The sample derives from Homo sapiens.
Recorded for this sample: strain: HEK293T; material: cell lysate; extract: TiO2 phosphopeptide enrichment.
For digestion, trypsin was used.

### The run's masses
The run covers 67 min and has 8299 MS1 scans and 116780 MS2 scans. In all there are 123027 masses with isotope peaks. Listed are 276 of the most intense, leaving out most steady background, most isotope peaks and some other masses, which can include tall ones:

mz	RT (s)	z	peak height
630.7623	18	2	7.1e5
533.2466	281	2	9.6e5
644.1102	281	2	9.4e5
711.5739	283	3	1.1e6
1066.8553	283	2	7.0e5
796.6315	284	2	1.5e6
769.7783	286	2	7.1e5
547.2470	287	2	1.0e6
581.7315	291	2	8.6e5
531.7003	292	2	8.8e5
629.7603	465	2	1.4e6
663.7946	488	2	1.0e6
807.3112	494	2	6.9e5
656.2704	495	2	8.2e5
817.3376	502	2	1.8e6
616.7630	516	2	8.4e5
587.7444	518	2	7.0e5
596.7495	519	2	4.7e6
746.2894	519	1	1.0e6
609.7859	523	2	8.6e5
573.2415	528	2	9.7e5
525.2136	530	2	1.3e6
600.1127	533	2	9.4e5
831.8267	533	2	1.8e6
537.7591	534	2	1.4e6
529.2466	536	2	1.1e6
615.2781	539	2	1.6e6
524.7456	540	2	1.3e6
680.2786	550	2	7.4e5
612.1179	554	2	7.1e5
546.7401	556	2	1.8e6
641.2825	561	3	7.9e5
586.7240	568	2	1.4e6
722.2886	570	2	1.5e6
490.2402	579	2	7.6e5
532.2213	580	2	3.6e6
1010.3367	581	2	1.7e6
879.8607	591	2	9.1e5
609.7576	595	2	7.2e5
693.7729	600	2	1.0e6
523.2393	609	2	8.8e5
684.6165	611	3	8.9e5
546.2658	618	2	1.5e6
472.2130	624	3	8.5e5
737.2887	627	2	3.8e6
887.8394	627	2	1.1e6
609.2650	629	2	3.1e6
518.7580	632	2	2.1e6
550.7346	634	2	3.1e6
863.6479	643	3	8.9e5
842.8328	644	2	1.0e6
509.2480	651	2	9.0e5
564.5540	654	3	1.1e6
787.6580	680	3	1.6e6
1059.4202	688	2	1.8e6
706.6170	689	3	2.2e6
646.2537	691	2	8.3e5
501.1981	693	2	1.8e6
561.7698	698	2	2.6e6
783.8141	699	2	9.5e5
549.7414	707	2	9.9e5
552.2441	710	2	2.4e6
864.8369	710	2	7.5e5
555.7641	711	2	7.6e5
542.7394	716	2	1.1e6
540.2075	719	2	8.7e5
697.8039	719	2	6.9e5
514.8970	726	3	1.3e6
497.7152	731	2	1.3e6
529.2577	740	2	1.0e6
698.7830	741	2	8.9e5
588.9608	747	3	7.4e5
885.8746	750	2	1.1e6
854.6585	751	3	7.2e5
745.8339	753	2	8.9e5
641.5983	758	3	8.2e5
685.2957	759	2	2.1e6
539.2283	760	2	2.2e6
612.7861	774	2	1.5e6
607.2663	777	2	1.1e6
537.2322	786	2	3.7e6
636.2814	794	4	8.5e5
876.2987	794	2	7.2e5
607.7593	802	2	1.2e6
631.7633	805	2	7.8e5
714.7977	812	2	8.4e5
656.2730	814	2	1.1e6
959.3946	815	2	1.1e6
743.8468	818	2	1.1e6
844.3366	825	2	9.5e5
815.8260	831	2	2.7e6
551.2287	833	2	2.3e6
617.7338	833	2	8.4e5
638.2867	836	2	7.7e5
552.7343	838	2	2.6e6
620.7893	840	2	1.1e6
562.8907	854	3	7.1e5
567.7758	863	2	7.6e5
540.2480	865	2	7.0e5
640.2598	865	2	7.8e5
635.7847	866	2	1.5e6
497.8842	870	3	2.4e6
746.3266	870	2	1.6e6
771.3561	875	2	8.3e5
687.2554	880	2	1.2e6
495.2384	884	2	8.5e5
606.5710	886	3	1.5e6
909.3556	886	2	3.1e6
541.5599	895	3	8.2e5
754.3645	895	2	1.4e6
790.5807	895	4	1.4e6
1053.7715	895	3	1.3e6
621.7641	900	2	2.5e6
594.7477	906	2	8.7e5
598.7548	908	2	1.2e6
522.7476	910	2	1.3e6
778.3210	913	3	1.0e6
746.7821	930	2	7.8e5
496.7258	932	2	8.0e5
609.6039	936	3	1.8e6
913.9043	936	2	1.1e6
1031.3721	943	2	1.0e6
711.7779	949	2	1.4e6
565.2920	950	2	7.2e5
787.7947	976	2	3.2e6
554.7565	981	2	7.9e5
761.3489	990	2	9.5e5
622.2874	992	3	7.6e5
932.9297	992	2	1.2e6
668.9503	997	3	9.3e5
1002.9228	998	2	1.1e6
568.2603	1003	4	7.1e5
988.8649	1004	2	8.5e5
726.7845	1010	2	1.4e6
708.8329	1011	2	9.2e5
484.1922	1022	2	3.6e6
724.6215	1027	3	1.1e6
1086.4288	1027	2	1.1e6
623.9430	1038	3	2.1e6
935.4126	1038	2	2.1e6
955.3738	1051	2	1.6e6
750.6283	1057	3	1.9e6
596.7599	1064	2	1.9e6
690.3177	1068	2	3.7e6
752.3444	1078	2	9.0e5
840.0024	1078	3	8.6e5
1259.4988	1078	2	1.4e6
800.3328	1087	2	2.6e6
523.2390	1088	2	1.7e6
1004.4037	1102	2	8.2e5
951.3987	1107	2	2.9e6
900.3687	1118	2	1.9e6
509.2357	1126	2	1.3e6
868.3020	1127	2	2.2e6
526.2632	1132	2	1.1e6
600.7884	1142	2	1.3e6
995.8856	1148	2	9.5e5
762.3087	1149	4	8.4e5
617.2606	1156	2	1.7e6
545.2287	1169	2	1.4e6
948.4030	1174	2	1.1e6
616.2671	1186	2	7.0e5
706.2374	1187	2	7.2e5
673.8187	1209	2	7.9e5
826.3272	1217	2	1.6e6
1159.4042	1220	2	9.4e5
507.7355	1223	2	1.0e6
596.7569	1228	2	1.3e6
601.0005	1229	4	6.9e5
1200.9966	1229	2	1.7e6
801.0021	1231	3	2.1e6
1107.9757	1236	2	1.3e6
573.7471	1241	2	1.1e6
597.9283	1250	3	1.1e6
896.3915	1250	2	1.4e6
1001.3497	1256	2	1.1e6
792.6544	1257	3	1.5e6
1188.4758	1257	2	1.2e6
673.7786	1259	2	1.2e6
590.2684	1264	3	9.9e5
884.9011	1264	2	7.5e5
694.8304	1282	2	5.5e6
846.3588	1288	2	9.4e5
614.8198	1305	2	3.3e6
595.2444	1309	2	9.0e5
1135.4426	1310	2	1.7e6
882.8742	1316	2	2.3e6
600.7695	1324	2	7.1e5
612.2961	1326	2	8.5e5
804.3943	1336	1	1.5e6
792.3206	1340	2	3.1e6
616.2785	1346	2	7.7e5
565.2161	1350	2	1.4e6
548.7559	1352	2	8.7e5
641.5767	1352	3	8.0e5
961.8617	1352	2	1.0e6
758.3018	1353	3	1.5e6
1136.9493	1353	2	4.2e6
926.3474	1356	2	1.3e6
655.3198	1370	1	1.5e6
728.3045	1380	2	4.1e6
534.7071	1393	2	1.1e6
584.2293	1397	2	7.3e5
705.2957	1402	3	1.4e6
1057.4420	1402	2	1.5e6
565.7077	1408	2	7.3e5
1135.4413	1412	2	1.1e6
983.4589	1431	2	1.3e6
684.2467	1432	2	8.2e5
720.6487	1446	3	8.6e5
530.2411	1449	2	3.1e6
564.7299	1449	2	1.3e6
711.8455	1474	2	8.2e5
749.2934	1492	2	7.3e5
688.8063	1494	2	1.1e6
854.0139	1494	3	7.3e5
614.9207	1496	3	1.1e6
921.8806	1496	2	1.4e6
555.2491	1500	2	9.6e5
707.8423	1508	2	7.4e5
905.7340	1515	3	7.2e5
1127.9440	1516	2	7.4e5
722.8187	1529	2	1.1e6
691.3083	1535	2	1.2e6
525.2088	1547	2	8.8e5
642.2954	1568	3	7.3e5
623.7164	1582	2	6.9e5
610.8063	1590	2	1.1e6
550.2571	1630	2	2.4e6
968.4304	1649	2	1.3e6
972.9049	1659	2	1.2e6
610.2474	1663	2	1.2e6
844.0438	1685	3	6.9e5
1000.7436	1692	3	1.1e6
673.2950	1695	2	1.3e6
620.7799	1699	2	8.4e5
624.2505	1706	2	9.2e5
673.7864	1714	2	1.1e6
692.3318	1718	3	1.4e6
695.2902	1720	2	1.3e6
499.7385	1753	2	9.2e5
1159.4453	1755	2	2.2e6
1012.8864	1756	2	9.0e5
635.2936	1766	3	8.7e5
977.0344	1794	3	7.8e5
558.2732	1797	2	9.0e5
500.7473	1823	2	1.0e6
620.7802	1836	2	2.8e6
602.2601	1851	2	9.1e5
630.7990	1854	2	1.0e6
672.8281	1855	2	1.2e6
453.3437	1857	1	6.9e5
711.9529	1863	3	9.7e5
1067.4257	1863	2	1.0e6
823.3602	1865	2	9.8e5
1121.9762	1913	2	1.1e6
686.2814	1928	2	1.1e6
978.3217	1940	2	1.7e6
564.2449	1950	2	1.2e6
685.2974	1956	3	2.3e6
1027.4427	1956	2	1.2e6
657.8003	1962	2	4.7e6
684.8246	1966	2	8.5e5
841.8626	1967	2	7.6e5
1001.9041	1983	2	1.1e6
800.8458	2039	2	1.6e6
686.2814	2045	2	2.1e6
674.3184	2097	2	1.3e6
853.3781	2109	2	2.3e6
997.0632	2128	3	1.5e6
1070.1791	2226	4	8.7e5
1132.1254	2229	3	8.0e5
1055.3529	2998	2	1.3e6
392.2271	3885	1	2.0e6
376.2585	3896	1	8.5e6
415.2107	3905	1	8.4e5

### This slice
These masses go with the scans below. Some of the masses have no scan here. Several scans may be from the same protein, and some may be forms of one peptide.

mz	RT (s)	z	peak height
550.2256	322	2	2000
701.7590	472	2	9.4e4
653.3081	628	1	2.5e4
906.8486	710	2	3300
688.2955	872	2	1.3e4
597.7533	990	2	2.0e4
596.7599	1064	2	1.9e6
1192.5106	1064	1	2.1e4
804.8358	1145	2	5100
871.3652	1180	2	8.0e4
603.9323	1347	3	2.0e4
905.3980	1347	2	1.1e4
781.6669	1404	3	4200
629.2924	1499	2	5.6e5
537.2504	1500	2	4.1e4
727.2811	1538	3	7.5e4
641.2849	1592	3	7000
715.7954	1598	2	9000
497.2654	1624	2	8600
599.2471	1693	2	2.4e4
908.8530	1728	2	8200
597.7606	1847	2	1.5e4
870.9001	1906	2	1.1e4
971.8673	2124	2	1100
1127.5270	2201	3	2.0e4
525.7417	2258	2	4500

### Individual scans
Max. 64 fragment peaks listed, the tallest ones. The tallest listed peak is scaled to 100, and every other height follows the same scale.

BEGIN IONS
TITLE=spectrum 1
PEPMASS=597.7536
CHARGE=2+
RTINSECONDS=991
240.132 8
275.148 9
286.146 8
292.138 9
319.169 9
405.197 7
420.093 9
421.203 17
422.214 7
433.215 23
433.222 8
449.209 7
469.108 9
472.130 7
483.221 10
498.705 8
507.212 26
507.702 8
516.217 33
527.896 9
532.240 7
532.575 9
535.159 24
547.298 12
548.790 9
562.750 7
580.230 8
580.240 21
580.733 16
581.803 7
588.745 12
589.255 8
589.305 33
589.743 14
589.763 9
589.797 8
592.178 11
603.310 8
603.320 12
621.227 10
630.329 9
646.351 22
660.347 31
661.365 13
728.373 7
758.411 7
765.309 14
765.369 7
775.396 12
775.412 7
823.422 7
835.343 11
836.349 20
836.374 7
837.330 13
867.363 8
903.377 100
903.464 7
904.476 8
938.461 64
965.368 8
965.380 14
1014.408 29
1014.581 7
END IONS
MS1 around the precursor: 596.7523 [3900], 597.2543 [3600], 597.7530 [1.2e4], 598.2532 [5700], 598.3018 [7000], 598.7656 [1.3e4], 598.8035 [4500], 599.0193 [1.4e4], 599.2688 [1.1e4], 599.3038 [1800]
Marked peaks: {"y3 +SGR": 319.169, "y4 +N": 433.215, "y6 +GL": 603.320, "y7 +G": 660.347, "y8 +Y[Phospho]": 903.377, "y9^2+ +Q": 516.217, "b3 +YQY[Phospho]": 535.159, "b4 +G": 592.178, "y9-NH3": 1014.408, "y9-H2O^2+": 507.212, "y9-NH3^2+": 507.702, "prec-H2O^2+": 588.745}
Call: YQY[Phospho]GGLNSGR
Conf.: confident, 99%
Runners-up: -
Source protein: Serine/threonine-protein phosphatase PP1-beta catalytic subunit (PPP1CB, P62140)

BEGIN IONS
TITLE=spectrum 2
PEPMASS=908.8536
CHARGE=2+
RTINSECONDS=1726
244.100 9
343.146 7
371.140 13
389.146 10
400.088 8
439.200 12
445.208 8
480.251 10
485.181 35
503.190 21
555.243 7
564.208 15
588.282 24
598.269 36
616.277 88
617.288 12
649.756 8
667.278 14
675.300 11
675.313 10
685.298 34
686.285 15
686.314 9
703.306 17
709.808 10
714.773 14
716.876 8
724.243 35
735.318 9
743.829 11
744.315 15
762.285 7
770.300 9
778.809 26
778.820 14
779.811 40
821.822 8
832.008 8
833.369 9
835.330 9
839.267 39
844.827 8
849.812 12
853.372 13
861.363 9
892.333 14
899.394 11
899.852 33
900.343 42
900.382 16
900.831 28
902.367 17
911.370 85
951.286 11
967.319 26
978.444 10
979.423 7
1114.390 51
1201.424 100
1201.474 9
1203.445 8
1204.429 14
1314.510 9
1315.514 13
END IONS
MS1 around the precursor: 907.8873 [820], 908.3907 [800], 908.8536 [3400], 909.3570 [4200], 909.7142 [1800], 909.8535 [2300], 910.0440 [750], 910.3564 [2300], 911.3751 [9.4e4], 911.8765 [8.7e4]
Marked peaks: {"y4": 564.208, "y5 +C[Carbamidomethyl]": 724.243, "y6 +D": 839.267, "y7 +Q": 967.319, "y8 +F": 1114.390, "y9 +S": 1201.424, "y10 +L": 1314.510, "y11^2+ +N": 714.773, "y12^2+ +Q": 778.809, "b3 +EMQ": 389.146, "b4 +N": 503.190, "b5 +L": 616.277, "b6 +S": 703.306, "b8 +FQ": 978.444, "y12-NH3^2+": 770.300, "y13-H2O^2+": 835.330, "b3-H2O": 371.140, "b4-H2O": 485.181, "b5-H2O": 598.269, "b6-H2O": 685.298, "b6-NH3": 686.285, "a5": 588.282, "a6": 675.313, "prec-H2O^2+": 899.852, "prec-NH3^2+": 900.343, "y10 isotope": 1315.514}
Call: EMQNLSFQDC[Carbamidomethyl]Y[Phospho]SSK
Conf.: confident, 99%
Runners-up: -
Source protein: Enoyl-CoA hydratase, mitochondrial (ECHS1, P30084)

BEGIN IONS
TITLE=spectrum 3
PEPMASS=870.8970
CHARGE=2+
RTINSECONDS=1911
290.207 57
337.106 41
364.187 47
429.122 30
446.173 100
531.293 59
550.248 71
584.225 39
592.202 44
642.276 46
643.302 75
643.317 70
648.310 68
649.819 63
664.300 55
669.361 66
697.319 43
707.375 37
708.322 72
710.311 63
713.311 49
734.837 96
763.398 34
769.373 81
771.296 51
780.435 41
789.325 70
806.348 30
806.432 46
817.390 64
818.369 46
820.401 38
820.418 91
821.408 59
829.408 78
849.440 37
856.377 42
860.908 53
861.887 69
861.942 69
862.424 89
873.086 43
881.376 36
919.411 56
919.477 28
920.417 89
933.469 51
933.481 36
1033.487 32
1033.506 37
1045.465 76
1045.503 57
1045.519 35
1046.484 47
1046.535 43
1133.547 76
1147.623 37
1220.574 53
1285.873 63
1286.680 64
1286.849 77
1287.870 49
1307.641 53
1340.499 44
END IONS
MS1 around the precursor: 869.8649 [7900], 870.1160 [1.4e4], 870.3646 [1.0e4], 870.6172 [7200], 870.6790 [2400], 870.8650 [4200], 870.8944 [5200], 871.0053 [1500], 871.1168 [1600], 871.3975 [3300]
Marked peaks: {"y8": 1045.465, "y10^2+ +IH": 648.310, "b4": 446.173, "b8": 881.376, "b11 +Y[Phospho]TD": 1340.499, "y11-NH3^2+": 697.319, "prec-H2O^2+": 861.887}
Call: IC[Carbamidomethyl]GDIHGQY[Phospho]TDLLR
Conf.: probable, 90%
Runners-up: -
Source protein: Serine/threonine-protein phosphatase PP1-beta catalytic subunit (PPP1CB, P62140)

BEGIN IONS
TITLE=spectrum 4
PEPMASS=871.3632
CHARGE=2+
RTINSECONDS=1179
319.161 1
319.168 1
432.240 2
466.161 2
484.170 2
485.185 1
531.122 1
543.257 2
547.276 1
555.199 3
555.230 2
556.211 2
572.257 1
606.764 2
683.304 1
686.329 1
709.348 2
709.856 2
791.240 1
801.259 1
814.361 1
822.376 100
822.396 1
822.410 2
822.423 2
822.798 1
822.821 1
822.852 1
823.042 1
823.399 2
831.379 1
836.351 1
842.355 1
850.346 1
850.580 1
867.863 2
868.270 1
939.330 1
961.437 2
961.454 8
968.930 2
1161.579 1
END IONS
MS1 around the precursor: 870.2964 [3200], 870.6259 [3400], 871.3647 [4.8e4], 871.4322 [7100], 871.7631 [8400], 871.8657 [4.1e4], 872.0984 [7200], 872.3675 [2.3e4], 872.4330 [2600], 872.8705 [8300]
Marked peaks: {"y3 +GDK": 319.161, "y5 +DL": 547.276, "y9": 961.454, "y13^2+": 709.348, "b4-H3PO4": 484.170, "b6-H3PO4": 683.304, "b11-H3PO4^2+": 606.764, "prec-H3PO4^2+": 822.376, "y13^2+ isotope": 709.856}
Call: [Acetyl]-S[Phospho]DQEAKPSTEDLGDK
Conf.: confident, 99%
Runners-up: -
Source protein: Small ubiquitin-related modifier 1 (SUMO1, P63165)

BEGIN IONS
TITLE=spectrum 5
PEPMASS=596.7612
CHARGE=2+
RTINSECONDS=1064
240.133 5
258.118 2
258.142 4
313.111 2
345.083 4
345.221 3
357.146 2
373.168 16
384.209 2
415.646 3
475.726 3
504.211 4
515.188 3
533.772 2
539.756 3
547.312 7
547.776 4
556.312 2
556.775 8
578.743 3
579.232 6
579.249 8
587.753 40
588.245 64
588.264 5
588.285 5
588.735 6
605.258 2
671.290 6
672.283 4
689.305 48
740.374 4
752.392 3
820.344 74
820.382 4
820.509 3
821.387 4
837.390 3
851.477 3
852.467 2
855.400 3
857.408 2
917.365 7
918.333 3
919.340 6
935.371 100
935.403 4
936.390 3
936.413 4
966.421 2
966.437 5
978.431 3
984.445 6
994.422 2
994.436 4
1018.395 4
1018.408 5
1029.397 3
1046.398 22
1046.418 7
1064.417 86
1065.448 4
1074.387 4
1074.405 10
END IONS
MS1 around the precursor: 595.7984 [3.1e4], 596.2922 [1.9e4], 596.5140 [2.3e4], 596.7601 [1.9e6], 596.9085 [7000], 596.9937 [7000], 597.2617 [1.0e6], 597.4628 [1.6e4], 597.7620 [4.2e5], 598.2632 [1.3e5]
Marked peaks: {"y3 +AVR": 345.221, "y4 +Y[Phospho]": 588.245, "y5 +T": 689.305, "y6 +M": 820.344, "y7 +D": 935.371, "y8 +E": 1064.417, "b2 +KE": 258.142, "b3 +D": 373.168, "b4 +M": 504.211, "b5 +T": 605.258, "b7 +Y[Phospho]A": 919.340, "b8 +V": 1018.395, "y5-H2O": 671.290, "y5-NH3": 672.283, "y7-H2O": 917.365, "y7-NH3": 918.333, "y8-H2O": 1046.398, "b2-H2O": 240.133, "b6-H2O^2+": 415.646, "prec-H3PO4^2+": 547.776, "prec-H2O^2+": 587.753, "int. TY[Phospho]": 345.083, "int. TY[Phospho]AV": 515.188}
Call: KEDMTY[Phospho]AVR
Conf.: confident, 99%
Runners-up: -
Source protein: Serine/arginine-rich splicing factor 1 (SRSF1, Q07955)

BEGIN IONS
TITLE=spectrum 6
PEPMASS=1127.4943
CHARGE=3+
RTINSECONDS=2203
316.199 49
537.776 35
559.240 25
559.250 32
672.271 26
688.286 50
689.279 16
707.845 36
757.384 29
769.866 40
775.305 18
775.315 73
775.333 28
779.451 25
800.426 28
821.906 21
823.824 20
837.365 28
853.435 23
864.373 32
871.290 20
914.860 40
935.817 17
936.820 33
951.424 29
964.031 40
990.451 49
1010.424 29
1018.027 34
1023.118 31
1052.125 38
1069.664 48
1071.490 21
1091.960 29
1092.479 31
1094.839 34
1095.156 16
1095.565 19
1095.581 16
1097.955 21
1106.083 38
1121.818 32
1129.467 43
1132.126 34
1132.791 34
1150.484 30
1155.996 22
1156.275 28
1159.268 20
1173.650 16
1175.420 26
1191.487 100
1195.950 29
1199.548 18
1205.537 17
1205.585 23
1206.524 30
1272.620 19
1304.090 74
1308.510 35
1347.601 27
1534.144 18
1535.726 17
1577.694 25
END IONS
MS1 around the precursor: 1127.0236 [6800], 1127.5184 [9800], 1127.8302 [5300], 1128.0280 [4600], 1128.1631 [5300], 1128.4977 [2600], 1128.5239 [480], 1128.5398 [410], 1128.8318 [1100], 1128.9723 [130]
Marked peaks: {"y13^2+": 707.845, "y14^2+ +V": 757.384, "y15^2+ +E": 821.906, "y19^2+": 1091.960, "y20^2+ +Q": 1155.996, "y21^2+ +V": 1205.537, "b6": 559.240, "b7 +E": 688.286, "b8 +S": 775.315, "prec-H3PO4^3+": 1094.839, "prec-NH3^3+": 1121.818}
Call: DISEGGESPVVQS[Phospho]DEEEVQVDTALATSHTDR
Conf.: likely, 70%
Runners-up: DISEGGESPVVQSDEEEVQVDTALATS[Phospho]HTDR - unlikely, 5%; DISEGGESPVVQSDEEEVQVDT[Phospho]ALATSHTDR - unlikely, 5%; DISEGGESPVVQSDEEEVQVDTALAT[Phospho]SHTDR - unlikely, 5%; none of these - unlikely, 15%
The peaks do not settle the modification site.
Source protein: Dysbindin (DTNBP1, Q96EV8)

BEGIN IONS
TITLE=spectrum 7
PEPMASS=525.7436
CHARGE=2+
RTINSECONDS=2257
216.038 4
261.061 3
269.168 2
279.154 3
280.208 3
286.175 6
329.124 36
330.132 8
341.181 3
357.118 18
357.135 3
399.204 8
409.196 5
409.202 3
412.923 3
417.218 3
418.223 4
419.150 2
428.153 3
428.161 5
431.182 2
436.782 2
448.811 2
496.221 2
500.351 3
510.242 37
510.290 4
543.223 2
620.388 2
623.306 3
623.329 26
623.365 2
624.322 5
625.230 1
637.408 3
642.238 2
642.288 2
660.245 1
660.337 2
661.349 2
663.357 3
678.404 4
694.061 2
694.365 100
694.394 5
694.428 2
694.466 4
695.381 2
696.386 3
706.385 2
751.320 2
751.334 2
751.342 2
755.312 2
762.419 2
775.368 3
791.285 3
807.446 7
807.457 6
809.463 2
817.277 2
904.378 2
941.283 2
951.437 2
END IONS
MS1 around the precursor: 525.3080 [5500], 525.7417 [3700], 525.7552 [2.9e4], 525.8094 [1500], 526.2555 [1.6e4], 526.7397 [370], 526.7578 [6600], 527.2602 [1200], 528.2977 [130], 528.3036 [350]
Marked peaks: {"y3 +MMK": 409.196, "y4 +T": 510.242, "y5 +I": 623.329, "y6 +A": 694.365, "y7 +I": 807.446, "b2 +Y[Phospho]I": 357.118, "b3 +A": 428.161, "b5 +IT": 642.288, "b7 +MM": 904.378, "b6-H2O": 755.312, "a1": 216.038, "a2": 329.124, "int. AIT": 286.175, "int. AITM": 417.218}
Call: Y[Phospho]IAITMMK
Conf.: confident, 99%
Runners-up: -
Source protein: E3 ubiquitin-protein ligase MYCBP2 (MYCBP2, O75592)

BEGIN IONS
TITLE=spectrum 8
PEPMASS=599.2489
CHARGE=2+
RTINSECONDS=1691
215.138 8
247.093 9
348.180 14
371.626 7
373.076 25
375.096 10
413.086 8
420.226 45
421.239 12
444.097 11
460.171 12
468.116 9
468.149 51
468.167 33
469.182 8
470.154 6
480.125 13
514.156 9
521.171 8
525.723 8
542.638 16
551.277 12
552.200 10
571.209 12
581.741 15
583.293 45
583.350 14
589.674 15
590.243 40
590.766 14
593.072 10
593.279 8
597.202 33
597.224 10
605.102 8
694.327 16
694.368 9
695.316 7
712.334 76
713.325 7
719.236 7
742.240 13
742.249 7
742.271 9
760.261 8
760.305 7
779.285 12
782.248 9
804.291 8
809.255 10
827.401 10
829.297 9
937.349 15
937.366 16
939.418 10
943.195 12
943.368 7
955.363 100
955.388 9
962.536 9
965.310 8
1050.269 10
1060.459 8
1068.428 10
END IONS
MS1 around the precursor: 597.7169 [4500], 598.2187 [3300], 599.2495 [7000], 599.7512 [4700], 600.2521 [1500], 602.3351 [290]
Marked peaks: {"y3 +C[Carbamidomethyl]IK": 420.226, "y4 +Y": 583.293, "y5 +E": 712.334, "y6 +Y[Phospho]": 955.363, "y7 +L": 1068.428, "y5-H2O": 694.327, "y5-NH3": 695.316, "y6-H2O": 937.349, "y6-H2O^2+": 469.182, "y7-H2O^2+": 525.723, "b3-H2O": 468.149, "b4-H2O": 597.202, "b5-H2O": 760.261, "a2": 215.138, "prec-H2O^2+": 590.243, "int. Y[Phospho]E": 373.076}
Call: ELY[Phospho]EYC[Carbamidomethyl]IK
Conf.: confident, 99%
Runners-up: -
Source protein: Protein BUD31 homolog (BUD31, P41223)

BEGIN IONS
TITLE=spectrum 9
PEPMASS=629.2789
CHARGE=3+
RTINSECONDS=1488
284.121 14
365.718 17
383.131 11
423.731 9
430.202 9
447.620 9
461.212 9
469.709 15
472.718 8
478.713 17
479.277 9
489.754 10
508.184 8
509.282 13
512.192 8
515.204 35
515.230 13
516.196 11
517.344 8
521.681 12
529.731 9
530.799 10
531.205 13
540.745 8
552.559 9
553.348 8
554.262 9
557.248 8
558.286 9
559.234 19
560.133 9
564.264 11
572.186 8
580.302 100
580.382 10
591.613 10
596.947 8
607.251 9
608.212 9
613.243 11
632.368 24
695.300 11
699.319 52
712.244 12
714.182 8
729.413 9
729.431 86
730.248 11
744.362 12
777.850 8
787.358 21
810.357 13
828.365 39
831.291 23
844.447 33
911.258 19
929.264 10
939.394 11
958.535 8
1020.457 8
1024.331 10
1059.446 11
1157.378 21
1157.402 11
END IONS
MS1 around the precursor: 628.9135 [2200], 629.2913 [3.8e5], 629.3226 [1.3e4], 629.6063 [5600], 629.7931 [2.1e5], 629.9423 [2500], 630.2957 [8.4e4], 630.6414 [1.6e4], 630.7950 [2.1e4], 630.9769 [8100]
Marked peaks: {"y4": 517.344, "y5 +D": 632.368, "y6 +P": 729.431, "y7 +D": 844.447, "y8^2+ +L": 479.277, "b3 +S[Phospho]KS": 383.131, "b7": 929.264, "b8^2+ +L": 521.681, "b9 +D": 1157.378, "b6-H3PO4": 730.248, "b7-H3PO4": 831.291, "b7-H2O": 911.258, "b8-H2O": 1024.331}
Call: S[Phospho]KSDS[Phospho]YTLDPDTLRK
Conf.: unlikely, 30%
Runners-up: S[Phospho]KS[Phospho]DSYTLDPDTLRK - unlikely, 20%; SKS[Phospho]DS[Phospho]YTLDPDTLRK - unlikely, 20%; S[Phospho]KSDSY[Phospho]TLDPDTLRK - unlikely, 5%; none of these - unlikely, 25%
The peaks do not settle the modification site.
Source protein: E3 ubiquitin-protein ligase MYCBP2 (MYCBP2, O75592), if the peptide is right

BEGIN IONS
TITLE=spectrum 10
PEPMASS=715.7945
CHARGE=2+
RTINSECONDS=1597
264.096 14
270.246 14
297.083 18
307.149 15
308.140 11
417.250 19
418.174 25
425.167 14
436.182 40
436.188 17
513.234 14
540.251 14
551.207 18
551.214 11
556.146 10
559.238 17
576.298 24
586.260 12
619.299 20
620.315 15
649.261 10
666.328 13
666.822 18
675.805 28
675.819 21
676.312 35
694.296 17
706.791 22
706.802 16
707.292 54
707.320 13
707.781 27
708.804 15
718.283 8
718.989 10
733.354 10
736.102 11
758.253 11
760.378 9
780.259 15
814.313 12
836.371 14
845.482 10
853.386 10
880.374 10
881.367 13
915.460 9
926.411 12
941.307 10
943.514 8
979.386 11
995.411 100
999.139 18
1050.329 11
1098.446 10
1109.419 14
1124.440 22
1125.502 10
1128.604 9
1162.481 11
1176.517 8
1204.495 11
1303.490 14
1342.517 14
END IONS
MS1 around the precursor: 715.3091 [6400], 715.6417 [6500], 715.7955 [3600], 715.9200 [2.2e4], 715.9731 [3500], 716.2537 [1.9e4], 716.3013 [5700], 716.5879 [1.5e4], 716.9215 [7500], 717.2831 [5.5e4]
Marked peaks: {"y2 +C[Carbamidomethyl]K": 307.149, "y3 +E": 436.188, "y4 +D": 551.214, "y6 +FY[Phospho]": 941.307, "b6": 880.374, "b7 +D": 995.411, "b8 +E": 1124.440, "y3-H2O": 418.174, "b5-NH3": 620.315, "prec-H2O^2+": 706.791, "prec-NH3^2+": 707.292}
Call: RIYGFY[Phospho]DEC[Carbamidomethyl]K
Conf.: possible, 45%
Runners-up: RIY[Phospho]GFYDEC[Carbamidomethyl]K - unlikely, 5%; none of these - possible, 50%
The peaks do not settle the modification site.
Source protein: Serine/threonine-protein phosphatase PP1-beta catalytic subunit (PPP1CB, P62140) (or a close relative), if the peptide is right

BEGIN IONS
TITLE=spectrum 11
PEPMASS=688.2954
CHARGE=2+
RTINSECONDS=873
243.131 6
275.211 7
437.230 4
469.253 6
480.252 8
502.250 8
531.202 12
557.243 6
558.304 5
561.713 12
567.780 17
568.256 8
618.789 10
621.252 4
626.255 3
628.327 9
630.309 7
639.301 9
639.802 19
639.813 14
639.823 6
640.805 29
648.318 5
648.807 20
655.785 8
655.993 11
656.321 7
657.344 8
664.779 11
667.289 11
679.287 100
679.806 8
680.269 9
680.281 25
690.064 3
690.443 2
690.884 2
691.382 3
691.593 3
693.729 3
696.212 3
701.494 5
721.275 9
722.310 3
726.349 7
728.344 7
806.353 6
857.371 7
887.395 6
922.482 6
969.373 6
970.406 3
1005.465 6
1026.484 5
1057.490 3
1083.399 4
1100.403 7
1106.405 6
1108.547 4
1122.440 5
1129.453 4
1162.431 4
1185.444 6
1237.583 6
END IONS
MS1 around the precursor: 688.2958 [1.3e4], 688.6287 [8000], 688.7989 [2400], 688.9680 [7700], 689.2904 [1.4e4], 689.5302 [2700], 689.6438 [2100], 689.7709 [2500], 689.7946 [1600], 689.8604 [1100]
Marked peaks: {"y5": 721.275, "y9": 1122.440, "y9^2+": 561.713, "b4": 469.253, "b7 +ADA": 726.349, "b8 +Y[Phospho]": 969.373, "b9 +M": 1100.403, "b9-NH3": 1083.399, "prec-H3PO4^2+": 639.301, "prec-H2O^2+": 679.287}
Call: RPQSADAY[Phospho]MTR
Conf.: confident, 98%
Runners-up: -
Source protein: WD repeat-containing protein 47 (WDR47, O94967)

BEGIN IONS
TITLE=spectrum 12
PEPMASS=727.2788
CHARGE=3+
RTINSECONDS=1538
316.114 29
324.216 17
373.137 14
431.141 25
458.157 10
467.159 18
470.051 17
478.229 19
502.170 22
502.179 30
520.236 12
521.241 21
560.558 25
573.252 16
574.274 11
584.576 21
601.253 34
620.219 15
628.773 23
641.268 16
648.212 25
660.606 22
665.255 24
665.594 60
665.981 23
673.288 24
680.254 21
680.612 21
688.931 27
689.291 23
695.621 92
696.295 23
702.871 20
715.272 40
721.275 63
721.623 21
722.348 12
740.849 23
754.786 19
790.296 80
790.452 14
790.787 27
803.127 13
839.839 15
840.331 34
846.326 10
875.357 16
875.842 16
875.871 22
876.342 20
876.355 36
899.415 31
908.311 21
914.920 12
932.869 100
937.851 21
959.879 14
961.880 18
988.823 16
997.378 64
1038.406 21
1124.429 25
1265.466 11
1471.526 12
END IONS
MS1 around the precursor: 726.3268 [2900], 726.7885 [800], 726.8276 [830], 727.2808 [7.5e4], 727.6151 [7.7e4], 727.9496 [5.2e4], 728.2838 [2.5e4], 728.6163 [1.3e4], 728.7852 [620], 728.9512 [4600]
Marked peaks: {"y5": 673.288, "y10^2+": 680.254, "y12^2+ +YG": 790.296, "y13^2+ +V": 839.839, "y14^2+ +A": 875.357, "y15^2+ +D": 932.869, "y16^2+ +E": 997.378, "y16^3+": 665.255, "b3 +DAE": 316.114, "b4 +D": 431.141, "b5 +A": 502.179, "b6 +V": 601.253, "a6": 573.252, "prec-H2O^3+": 721.275}
Call: DAEDAVYGRDGY[Phospho]DYDGYR
Conf.: likely, 65%
Runners-up: DAEDAVY[Phospho]GRDGYDYDGYR - unlikely, 15%; DAEDAVYGRDGYDY[Phospho]DGYR - unlikely, 5%; none of these - unlikely, 15%
The peaks do not settle the modification site.
Source protein: Serine/arginine-rich splicing factor 1 (SRSF1, Q07955)

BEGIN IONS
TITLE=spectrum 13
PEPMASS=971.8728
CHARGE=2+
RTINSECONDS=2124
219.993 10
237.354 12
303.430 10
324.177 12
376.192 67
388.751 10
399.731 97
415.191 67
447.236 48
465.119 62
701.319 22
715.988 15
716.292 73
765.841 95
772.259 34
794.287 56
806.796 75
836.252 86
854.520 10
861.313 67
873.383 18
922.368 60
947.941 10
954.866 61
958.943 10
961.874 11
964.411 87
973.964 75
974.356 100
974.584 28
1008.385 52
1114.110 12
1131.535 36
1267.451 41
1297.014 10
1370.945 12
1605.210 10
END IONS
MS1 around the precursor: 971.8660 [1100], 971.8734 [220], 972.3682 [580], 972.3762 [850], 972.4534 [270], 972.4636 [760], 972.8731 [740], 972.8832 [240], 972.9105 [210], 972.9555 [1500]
Marked peaks: {"y6": 861.313, "y7 +F": 1008.385, "b4": 465.119, "y5-H2O": 772.259}
Call: C[Carbamidomethyl]SGC[Carbamidomethyl]DEIIFAEDY[Phospho]QR
Conf.: possible, 60%
Runners-up: none of these - possible, 40%
Source protein: LIM and cysteine-rich domains protein 1 (LMCD1, Q9NZU5), if the peptide is right

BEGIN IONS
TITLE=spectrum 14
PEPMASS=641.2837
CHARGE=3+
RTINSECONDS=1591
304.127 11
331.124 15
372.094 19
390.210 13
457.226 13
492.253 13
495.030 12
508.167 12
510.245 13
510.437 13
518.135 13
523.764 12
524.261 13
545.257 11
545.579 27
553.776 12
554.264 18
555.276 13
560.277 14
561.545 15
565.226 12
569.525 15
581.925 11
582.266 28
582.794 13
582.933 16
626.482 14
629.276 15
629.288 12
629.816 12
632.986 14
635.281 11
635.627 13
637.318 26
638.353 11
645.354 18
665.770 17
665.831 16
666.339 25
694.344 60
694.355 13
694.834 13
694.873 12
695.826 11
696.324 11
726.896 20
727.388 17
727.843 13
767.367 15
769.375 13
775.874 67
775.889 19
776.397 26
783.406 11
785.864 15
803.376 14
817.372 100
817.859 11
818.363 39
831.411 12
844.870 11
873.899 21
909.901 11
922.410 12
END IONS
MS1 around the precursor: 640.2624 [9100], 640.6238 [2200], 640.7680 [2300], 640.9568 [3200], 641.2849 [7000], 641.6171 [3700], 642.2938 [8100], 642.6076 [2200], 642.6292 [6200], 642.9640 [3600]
Marked peaks: {"y9^2+": 523.764, "y11^2+ +LN": 637.318, "y12^2+ +G": 665.831, "y13^2+ +G": 694.344, "y14^2+ +Y": 775.874, "b2 +Y[Phospho]Q": 372.094, "y13-H3PO4^2+": 645.354, "y14-NH3^2+": 767.367, "b3-NH3": 518.135, "prec-H2O^3+": 635.281, "y9^2+ isotope": 524.261}
Call: Y[Phospho]QYGGLNSGRPVT[Phospho]PPR
Conf.: probable, 85%
Runners-up: none of these - unlikely, 15%
Source protein: Serine/threonine-protein phosphatase PP1-beta catalytic subunit (PPP1CB, P62140)

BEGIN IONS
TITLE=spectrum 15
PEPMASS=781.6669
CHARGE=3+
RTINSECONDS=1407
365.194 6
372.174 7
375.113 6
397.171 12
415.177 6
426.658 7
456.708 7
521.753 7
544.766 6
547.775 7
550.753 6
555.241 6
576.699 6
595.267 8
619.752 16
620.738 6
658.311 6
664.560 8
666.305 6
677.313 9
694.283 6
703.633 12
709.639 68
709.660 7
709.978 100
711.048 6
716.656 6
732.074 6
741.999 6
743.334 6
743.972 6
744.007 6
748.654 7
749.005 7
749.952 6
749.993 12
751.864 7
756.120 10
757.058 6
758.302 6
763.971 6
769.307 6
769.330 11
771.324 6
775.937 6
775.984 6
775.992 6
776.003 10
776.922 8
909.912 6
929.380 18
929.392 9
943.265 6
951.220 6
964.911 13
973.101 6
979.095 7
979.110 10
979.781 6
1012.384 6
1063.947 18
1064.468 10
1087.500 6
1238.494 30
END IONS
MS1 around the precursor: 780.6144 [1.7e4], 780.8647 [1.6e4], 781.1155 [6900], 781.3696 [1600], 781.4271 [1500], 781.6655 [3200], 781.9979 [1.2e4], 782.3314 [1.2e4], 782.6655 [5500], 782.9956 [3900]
Marked peaks: {"y7": 769.307, "y9 +NE": 1012.384, "y11 +PE": 1238.494, "y11^2+": 619.752, "y16^2+": 929.392, "y17^2+ +A": 964.911, "y19^2+ +PT": 1063.947, "y19^3+": 709.639, "b4": 415.177, "b12^2+": 666.305, "b4-H2O": 397.171, "b6-H2O": 555.241, "b10-H2O": 1087.500, "prec-H3PO4^3+": 749.005, "prec-NH3^3+": 775.992, "y19^3+ isotope": 709.978}
Call: ESPTASKPC[Carbamidomethyl]FPENESS[Phospho]PSSPK
Conf.: possible, 50%
Runners-up: ESPTASKPC[Carbamidomethyl]FPENESSPSS[Phospho]PK - unlikely, 15%; ESPTASKPC[Carbamidomethyl]FPENES[Phospho]SPSSPK - unlikely, 15%; ESPTASKPC[Carbamidomethyl]FPENESSPS[Phospho]SPK - unlikely, 5%
The peaks do not settle the modification site.
Source protein: Rho GTPase-activating protein 12 (ARHGAP12, Q8IWW6)

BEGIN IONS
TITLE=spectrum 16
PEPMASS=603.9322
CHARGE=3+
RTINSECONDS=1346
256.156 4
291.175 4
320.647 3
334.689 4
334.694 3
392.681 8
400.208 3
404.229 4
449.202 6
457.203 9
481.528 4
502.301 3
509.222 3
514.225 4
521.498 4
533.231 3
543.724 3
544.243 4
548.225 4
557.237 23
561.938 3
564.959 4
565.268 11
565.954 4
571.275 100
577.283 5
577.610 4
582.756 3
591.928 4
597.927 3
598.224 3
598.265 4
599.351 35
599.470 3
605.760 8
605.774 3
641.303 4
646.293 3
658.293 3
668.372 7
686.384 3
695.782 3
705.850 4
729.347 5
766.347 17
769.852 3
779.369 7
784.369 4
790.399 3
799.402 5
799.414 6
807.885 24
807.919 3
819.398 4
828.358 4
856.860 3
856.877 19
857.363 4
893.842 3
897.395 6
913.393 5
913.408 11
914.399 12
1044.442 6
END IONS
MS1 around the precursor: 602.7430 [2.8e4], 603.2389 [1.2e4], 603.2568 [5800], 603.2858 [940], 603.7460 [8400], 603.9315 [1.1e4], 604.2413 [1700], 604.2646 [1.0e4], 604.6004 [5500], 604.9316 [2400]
Marked peaks: {"y4": 502.301, "y5 +P": 599.351, "y6 +S[Phospho]": 766.347, "y7 +M": 897.395, "y7^2+": 449.202, "y14^2+": 828.358, "y15^2+ +G": 856.877, "b8": 784.369, "b8^2+": 392.681, "b9 +E": 913.408, "b9^2+": 457.203, "b10 +M": 1044.442, "y5-H2O^2+": 291.175, "y6-H3PO4": 668.372, "y6-H3PO4^2+": 334.689, "y7-H3PO4": 799.414, "y7-H3PO4^2+": 400.208, "y14-H3PO4^2+": 779.369, "y15-H3PO4^2+": 807.885, "b11-H3PO4^2+": 557.237, "b12-H3PO4^2+": 605.760, "b13-NH3^2+": 695.782, "prec-H3PO4^3+": 571.275, "prec-H2O^3+": 597.927, "prec-NH3^3+": 598.265}
Call: PGTGRDEAEMS[Phospho]PVVER
Conf.: probable, 90%
Runners-up: -
Source protein: Paralemmin-3 (PALM3, A6NDB9)

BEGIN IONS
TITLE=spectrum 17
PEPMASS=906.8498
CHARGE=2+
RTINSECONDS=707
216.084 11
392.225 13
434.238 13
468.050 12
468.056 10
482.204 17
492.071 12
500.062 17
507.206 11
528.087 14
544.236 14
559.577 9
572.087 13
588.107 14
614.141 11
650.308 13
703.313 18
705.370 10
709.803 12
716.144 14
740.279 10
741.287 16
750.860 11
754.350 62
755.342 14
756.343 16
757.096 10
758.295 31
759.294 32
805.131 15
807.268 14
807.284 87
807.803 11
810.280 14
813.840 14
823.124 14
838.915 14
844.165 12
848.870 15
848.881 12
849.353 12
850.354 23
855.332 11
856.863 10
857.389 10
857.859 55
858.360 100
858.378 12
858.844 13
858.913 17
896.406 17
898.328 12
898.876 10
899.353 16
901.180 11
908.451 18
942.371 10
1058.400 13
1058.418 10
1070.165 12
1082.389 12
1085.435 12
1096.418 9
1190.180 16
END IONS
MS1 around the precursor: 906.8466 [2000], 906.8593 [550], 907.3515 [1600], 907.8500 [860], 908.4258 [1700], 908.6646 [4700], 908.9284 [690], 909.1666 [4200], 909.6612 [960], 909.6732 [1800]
Marked peaks: {"y4": 434.238, "y6 +TD": 650.308, "y10": 1085.435, "y14^2+": 807.284, "y14-H3PO4^2+": 758.295, "prec-H3PO4^2+": 857.859, "prec-NH3^2+": 898.328, "prec-H3PO4^2+ isotope": 858.360}
Call: AKPPS[Phospho]S[Phospho]SSTC[Carbamidomethyl]TDSATR
Conf.: unlikely, 35%
Runners-up: AKPPS[Phospho]SSS[Phospho]TC[Carbamidomethyl]TDSATR - unlikely, 10%; AKPPS[Phospho]SS[Phospho]STC[Carbamidomethyl]TDSATR - unlikely, 10%; AKPPSSS[Phospho]S[Phospho]TC[Carbamidomethyl]TDSATR - unlikely, 10%; none of these - unlikely, 35%
The peaks do not settle the modification site.
Source protein: Dysbindin (DTNBP1, Q96EV8), if the peptide is right

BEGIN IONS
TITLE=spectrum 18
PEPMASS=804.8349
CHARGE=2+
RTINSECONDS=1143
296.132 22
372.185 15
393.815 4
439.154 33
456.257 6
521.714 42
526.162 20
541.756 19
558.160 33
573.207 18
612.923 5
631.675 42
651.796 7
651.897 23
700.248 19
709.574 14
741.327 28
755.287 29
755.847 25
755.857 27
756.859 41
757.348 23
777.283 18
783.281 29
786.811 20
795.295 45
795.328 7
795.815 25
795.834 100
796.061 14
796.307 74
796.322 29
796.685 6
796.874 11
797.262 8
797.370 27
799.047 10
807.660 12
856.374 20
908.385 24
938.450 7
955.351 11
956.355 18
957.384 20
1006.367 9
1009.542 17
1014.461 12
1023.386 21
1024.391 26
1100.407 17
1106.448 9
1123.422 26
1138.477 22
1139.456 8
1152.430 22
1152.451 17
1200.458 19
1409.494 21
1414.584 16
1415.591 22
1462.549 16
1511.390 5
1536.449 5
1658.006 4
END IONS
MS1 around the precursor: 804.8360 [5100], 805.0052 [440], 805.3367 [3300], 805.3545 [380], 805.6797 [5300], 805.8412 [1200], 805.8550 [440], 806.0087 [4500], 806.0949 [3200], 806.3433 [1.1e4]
Marked peaks: {"y7": 856.374, "y9 +Y[Phospho]T": 1200.458, "y11 +TL": 1414.584, "b3 +GHT": 296.132, "b8": 955.351, "b12": 1462.549, "y3-H2O": 372.185, "b9-H2O": 1100.407, "prec-H3PO4^2+": 755.847, "prec-H2O^2+": 795.834, "prec-NH3^2+": 796.322, "y11 isotope": 1415.591}
Call: GHTLY[Phospho]TSDYTNEK
Conf.: probable, 95%
Runners-up: -
Source protein: Rho GTPase-activating protein 12 (ARHGAP12, Q8IWW6)

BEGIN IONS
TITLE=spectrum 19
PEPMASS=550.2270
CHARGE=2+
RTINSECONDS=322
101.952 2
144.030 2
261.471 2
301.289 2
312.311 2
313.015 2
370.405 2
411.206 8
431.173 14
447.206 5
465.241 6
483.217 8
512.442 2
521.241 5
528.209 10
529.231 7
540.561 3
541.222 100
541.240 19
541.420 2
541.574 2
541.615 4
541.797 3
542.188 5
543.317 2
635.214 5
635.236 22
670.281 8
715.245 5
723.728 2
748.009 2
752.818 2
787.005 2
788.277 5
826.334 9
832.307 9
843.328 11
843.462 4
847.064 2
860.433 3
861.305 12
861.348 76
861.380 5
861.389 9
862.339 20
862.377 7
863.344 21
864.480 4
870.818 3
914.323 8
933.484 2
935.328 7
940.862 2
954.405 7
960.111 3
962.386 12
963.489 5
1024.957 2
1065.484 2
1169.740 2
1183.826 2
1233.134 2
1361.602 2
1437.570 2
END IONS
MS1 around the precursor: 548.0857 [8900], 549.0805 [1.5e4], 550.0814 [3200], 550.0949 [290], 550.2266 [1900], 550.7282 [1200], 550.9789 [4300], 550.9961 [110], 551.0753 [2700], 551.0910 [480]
Marked peaks: {"y5": 635.236, "y7 +PE": 861.348, "y7^2+": 431.173, "y8 +T": 962.386, "y7-H2O": 843.328, "b4-H2O": 447.206, "b8-H2O": 935.328, "prec-H2O^2+": 541.222}
Call: HTPETSY[Phospho]GK
Conf.: likely, 65%
Runners-up: none of these - unlikely, 35%
Source protein: F-BAR and double SH3 domains protein 2 (FCHSD2, O94868), if the peptide is right

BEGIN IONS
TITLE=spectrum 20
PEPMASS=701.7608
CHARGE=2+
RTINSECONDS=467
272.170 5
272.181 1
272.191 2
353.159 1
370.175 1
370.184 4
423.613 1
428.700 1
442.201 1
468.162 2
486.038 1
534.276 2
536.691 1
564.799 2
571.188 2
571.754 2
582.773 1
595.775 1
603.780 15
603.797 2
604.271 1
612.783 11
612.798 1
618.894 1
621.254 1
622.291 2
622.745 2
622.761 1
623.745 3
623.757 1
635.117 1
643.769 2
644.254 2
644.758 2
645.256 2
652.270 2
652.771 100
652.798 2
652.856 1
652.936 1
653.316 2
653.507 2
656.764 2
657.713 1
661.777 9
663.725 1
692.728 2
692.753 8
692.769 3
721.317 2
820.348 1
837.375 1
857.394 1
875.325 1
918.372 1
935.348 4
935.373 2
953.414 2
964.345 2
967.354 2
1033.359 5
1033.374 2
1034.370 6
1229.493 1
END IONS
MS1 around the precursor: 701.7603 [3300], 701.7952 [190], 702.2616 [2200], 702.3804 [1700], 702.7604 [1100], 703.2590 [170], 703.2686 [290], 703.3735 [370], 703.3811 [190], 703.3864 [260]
Marked peaks: {"y2 +PR": 272.170, "y6": 935.348, "b4": 468.162, "b6 +PR": 721.317, "b7 +Y[Phospho]": 964.345, "y6-H3PO4": 837.375, "y8-H2O^2+": 571.188, "b4-H3PO4": 370.184, "b8-H3PO4": 1033.359, "prec-H3PO4^2+": 652.771, "prec-H2O^2+": 692.753, "b8-H3PO4 isotope": 1034.370}
Call: SRGS[Phospho]PRY[Phospho]S[Phospho]PR
Conf.: unlikely, 20%
Runners-up: S[Phospho]RGSPRY[Phospho]S[Phospho]PR - unlikely, 5%; none of these - likely, 75%
The peaks do not settle the modification site.
Source protein: Serine/arginine-rich splicing factor 1 (SRSF1, Q07955), if the peptide is right

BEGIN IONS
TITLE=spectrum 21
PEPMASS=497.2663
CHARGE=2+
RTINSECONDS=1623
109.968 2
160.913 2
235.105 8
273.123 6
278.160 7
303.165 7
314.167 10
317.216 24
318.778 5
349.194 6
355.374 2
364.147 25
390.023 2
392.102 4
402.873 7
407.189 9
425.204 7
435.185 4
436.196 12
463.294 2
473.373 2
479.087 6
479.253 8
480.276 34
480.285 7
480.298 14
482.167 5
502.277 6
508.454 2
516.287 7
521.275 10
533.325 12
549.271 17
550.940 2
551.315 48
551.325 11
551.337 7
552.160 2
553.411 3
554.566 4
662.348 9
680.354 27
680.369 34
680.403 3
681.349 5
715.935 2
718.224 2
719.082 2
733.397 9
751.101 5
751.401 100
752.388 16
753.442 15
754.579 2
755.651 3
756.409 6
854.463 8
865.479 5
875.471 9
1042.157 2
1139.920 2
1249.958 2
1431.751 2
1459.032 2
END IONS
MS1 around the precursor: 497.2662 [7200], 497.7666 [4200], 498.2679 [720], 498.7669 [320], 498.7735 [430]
Marked peaks: {"y3 +LGK": 317.216, "y4 +Y": 480.285, "y5 +A": 551.315, "y6 +E": 680.369, "y7 +A": 751.401, "b3 +EIA": 314.167, "y6-H2O": 662.348, "y7-H2O": 733.397, "b4-H2O": 425.204, "int. EAY": 364.147, "int. AEAY": 435.185}
Call: EIAEAYLGK
Conf.: confident, 99%
Runners-up: -
Source protein: Heat shock cognate 71 kDa protein (HSPA8, P11142)

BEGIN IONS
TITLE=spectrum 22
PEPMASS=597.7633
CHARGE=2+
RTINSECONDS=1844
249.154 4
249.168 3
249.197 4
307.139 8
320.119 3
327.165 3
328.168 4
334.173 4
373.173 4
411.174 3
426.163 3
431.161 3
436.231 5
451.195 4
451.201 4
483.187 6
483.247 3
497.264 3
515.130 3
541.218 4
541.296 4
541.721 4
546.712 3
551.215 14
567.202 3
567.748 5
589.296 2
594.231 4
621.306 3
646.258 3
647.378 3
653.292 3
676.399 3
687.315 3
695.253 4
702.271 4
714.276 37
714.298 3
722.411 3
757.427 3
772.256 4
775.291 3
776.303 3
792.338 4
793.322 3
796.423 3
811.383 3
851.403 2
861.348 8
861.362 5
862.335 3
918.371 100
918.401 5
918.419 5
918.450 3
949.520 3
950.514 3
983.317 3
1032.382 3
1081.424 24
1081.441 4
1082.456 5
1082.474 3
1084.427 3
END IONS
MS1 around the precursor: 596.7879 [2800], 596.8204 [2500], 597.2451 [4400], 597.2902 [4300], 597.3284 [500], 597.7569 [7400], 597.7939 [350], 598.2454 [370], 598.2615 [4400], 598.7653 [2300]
Marked peaks: {"y2 +C[Carbamidomethyl]K": 307.139, "y4 +DE": 551.215, "y5 +Y": 714.276, "y6 +F": 861.348, "y7 +G": 918.371, "y8 +Y": 1081.424, "y8^2+": 541.218, "b3 +IYG": 334.173, "int. FYD": 426.163, "int. GFYD": 483.187, "y8^2+ isotope": 541.721}
Call: IYGFYDEC[Carbamidomethyl]K
Conf.: confident, 99%
Runners-up: -
Source protein: Serine/threonine-protein phosphatase PP1-beta catalytic subunit (PPP1CB, P62140) (or a close relative)

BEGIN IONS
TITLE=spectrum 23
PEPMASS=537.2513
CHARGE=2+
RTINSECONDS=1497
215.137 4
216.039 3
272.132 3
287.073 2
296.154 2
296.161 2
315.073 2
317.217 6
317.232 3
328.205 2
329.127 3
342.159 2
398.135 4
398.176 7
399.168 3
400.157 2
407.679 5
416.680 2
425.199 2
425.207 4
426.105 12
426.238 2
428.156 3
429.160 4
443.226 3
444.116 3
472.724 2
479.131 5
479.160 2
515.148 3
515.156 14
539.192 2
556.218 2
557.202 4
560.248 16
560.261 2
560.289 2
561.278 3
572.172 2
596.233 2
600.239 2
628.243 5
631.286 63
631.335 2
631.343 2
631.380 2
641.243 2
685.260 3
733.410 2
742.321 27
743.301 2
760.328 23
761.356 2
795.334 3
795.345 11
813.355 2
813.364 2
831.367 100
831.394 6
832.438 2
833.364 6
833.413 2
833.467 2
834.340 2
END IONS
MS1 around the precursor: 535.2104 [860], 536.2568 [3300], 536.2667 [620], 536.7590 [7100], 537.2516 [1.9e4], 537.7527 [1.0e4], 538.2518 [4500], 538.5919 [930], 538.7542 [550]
Compared with scan 21, this peptide measures about 79.97 Da heavier. Shared peaks include scan 21's y3. Shifted by that mass: that scan's y4 to 560.248, y5 to 631.286, y6 to 760.328, y7 to 831.367.
Marked peaks: {"y3 +LGK": 317.217, "y4 +Y[Phospho]": 560.248, "y5 +A": 631.286, "y6 +E": 760.328, "y7 +A": 831.367, "y8^2+ +I": 472.724, "y6-H2O": 742.321, "y6-NH3": 743.301, "y7-H2O": 813.355, "b3-H2O": 296.161, "b4-H2O": 425.199, "a2": 215.137, "int. AY[Phospho]": 315.073, "int. EAY[Phospho]-H2O": 426.105, "int. AY[Phospho]L": 428.156, "int. EAY[Phospho]": 444.116, "int. AEAY[Phospho]": 515.156, "int. EAY[Phospho]L": 557.202}
Call: EIAEAY[Phospho]LGK
Conf.: confident, 99%
Runners-up: -
Source protein: Heat shock cognate 71 kDa protein (HSPA8, P11142)

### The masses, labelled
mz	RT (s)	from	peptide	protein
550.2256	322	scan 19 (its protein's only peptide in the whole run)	HTPETSY[Phospho]GK (uncertain)	FCHSD2, if the peptide is right (rests on one peptide)
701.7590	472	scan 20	SRGS[Phospho]PRY[Phospho]S[Phospho]PR (only a guess)	SRSF1, if the peptide is right
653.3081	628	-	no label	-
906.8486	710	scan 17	AKPPS[Phospho]S[Phospho]SSTC[Carbamidomethyl]TDSATR (only a guess)	DTNBP1, if the peptide is right
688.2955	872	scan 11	RPQSADAY[Phospho]MTR	WDR47
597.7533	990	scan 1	YQY[Phospho]GGLNSGR	PPP1CB
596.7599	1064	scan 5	KEDMTY[Phospho]AVR	SRSF1
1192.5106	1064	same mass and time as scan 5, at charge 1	KEDMTY[Phospho]AVR	SRSF1
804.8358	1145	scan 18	GHTLY[Phospho]TSDYTNEK	ARHGAP12
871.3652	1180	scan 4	[Acetyl]-S[Phospho]DQEAKPSTEDLGDK	SUMO1
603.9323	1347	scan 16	PGTGRDEAEMS[Phospho]PVVER	PALM3
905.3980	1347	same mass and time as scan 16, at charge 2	PGTGRDEAEMS[Phospho]PVVER	PALM3
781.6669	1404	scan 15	ESPTASKPC[Carbamidomethyl]FPENESS[Phospho]PSSPK (site uncertain)	ARHGAP12
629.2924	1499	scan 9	S[Phospho]KSDS[Phospho]YTLDPDTLRK (only a guess)	MYCBP2, if the peptide is right
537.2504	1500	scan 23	EIAEAY[Phospho]LGK	HSPA8
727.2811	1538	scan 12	DAEDAVYGRDGY[Phospho]DYDGYR (site uncertain)	SRSF1
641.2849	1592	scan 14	Y[Phospho]QYGGLNSGRPVT[Phospho]PPR	PPP1CB
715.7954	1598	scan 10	RIYGFY[Phospho]DEC[Carbamidomethyl]K (only a guess)	PPP1CB (or a close relative), if the peptide is right
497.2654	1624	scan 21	EIAEAYLGK	HSPA8
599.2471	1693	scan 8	ELY[Phospho]EYC[Carbamidomethyl]IK	BUD31
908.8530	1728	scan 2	EMQNLSFQDC[Carbamidomethyl]Y[Phospho]SSK	ECHS1
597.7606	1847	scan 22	IYGFYDEC[Carbamidomethyl]K	PPP1CB (or a close relative)
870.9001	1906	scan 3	IC[Carbamidomethyl]GDIHGQY[Phospho]TDLLR	PPP1CB
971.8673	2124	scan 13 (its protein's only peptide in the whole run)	C[Carbamidomethyl]SGC[Carbamidomethyl]DEIIFAEDY[Phospho]QR (uncertain)	LMCD1, if the peptide is right (rests on one peptide)
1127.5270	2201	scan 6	DISEGGESPVVQS[Phospho]DEEEVQVDTALATSHTDR (site uncertain)	DTNBP1
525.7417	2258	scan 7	Y[Phospho]IAITMMK	MYCBP2

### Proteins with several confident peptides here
- Scans 1, 3, 14 and 22: 4 peptides of Serine/threonine-protein phosphatase PP1-beta catalytic subunit (PPP1CB, P62140). These scans cover residues 60-73, 132-140 and 304-319 of its 327 residues. 1 of the peptides could also come from a close relative. Scan 10 may belong here too.
- Scans 5 and 12: 2 peptides of Serine/arginine-rich splicing factor 1 (SRSF1, Q07955). These scans cover residues 66-83 and 165-173 of its 248 residues. Scan 20 may belong here too.
- Scans 15 and 18: 2 peptides of Rho GTPase-activating protein 12 (ARHGAP12, Q8IWW6). These scans cover residues 351-363 and 433-453 of its 846 residues.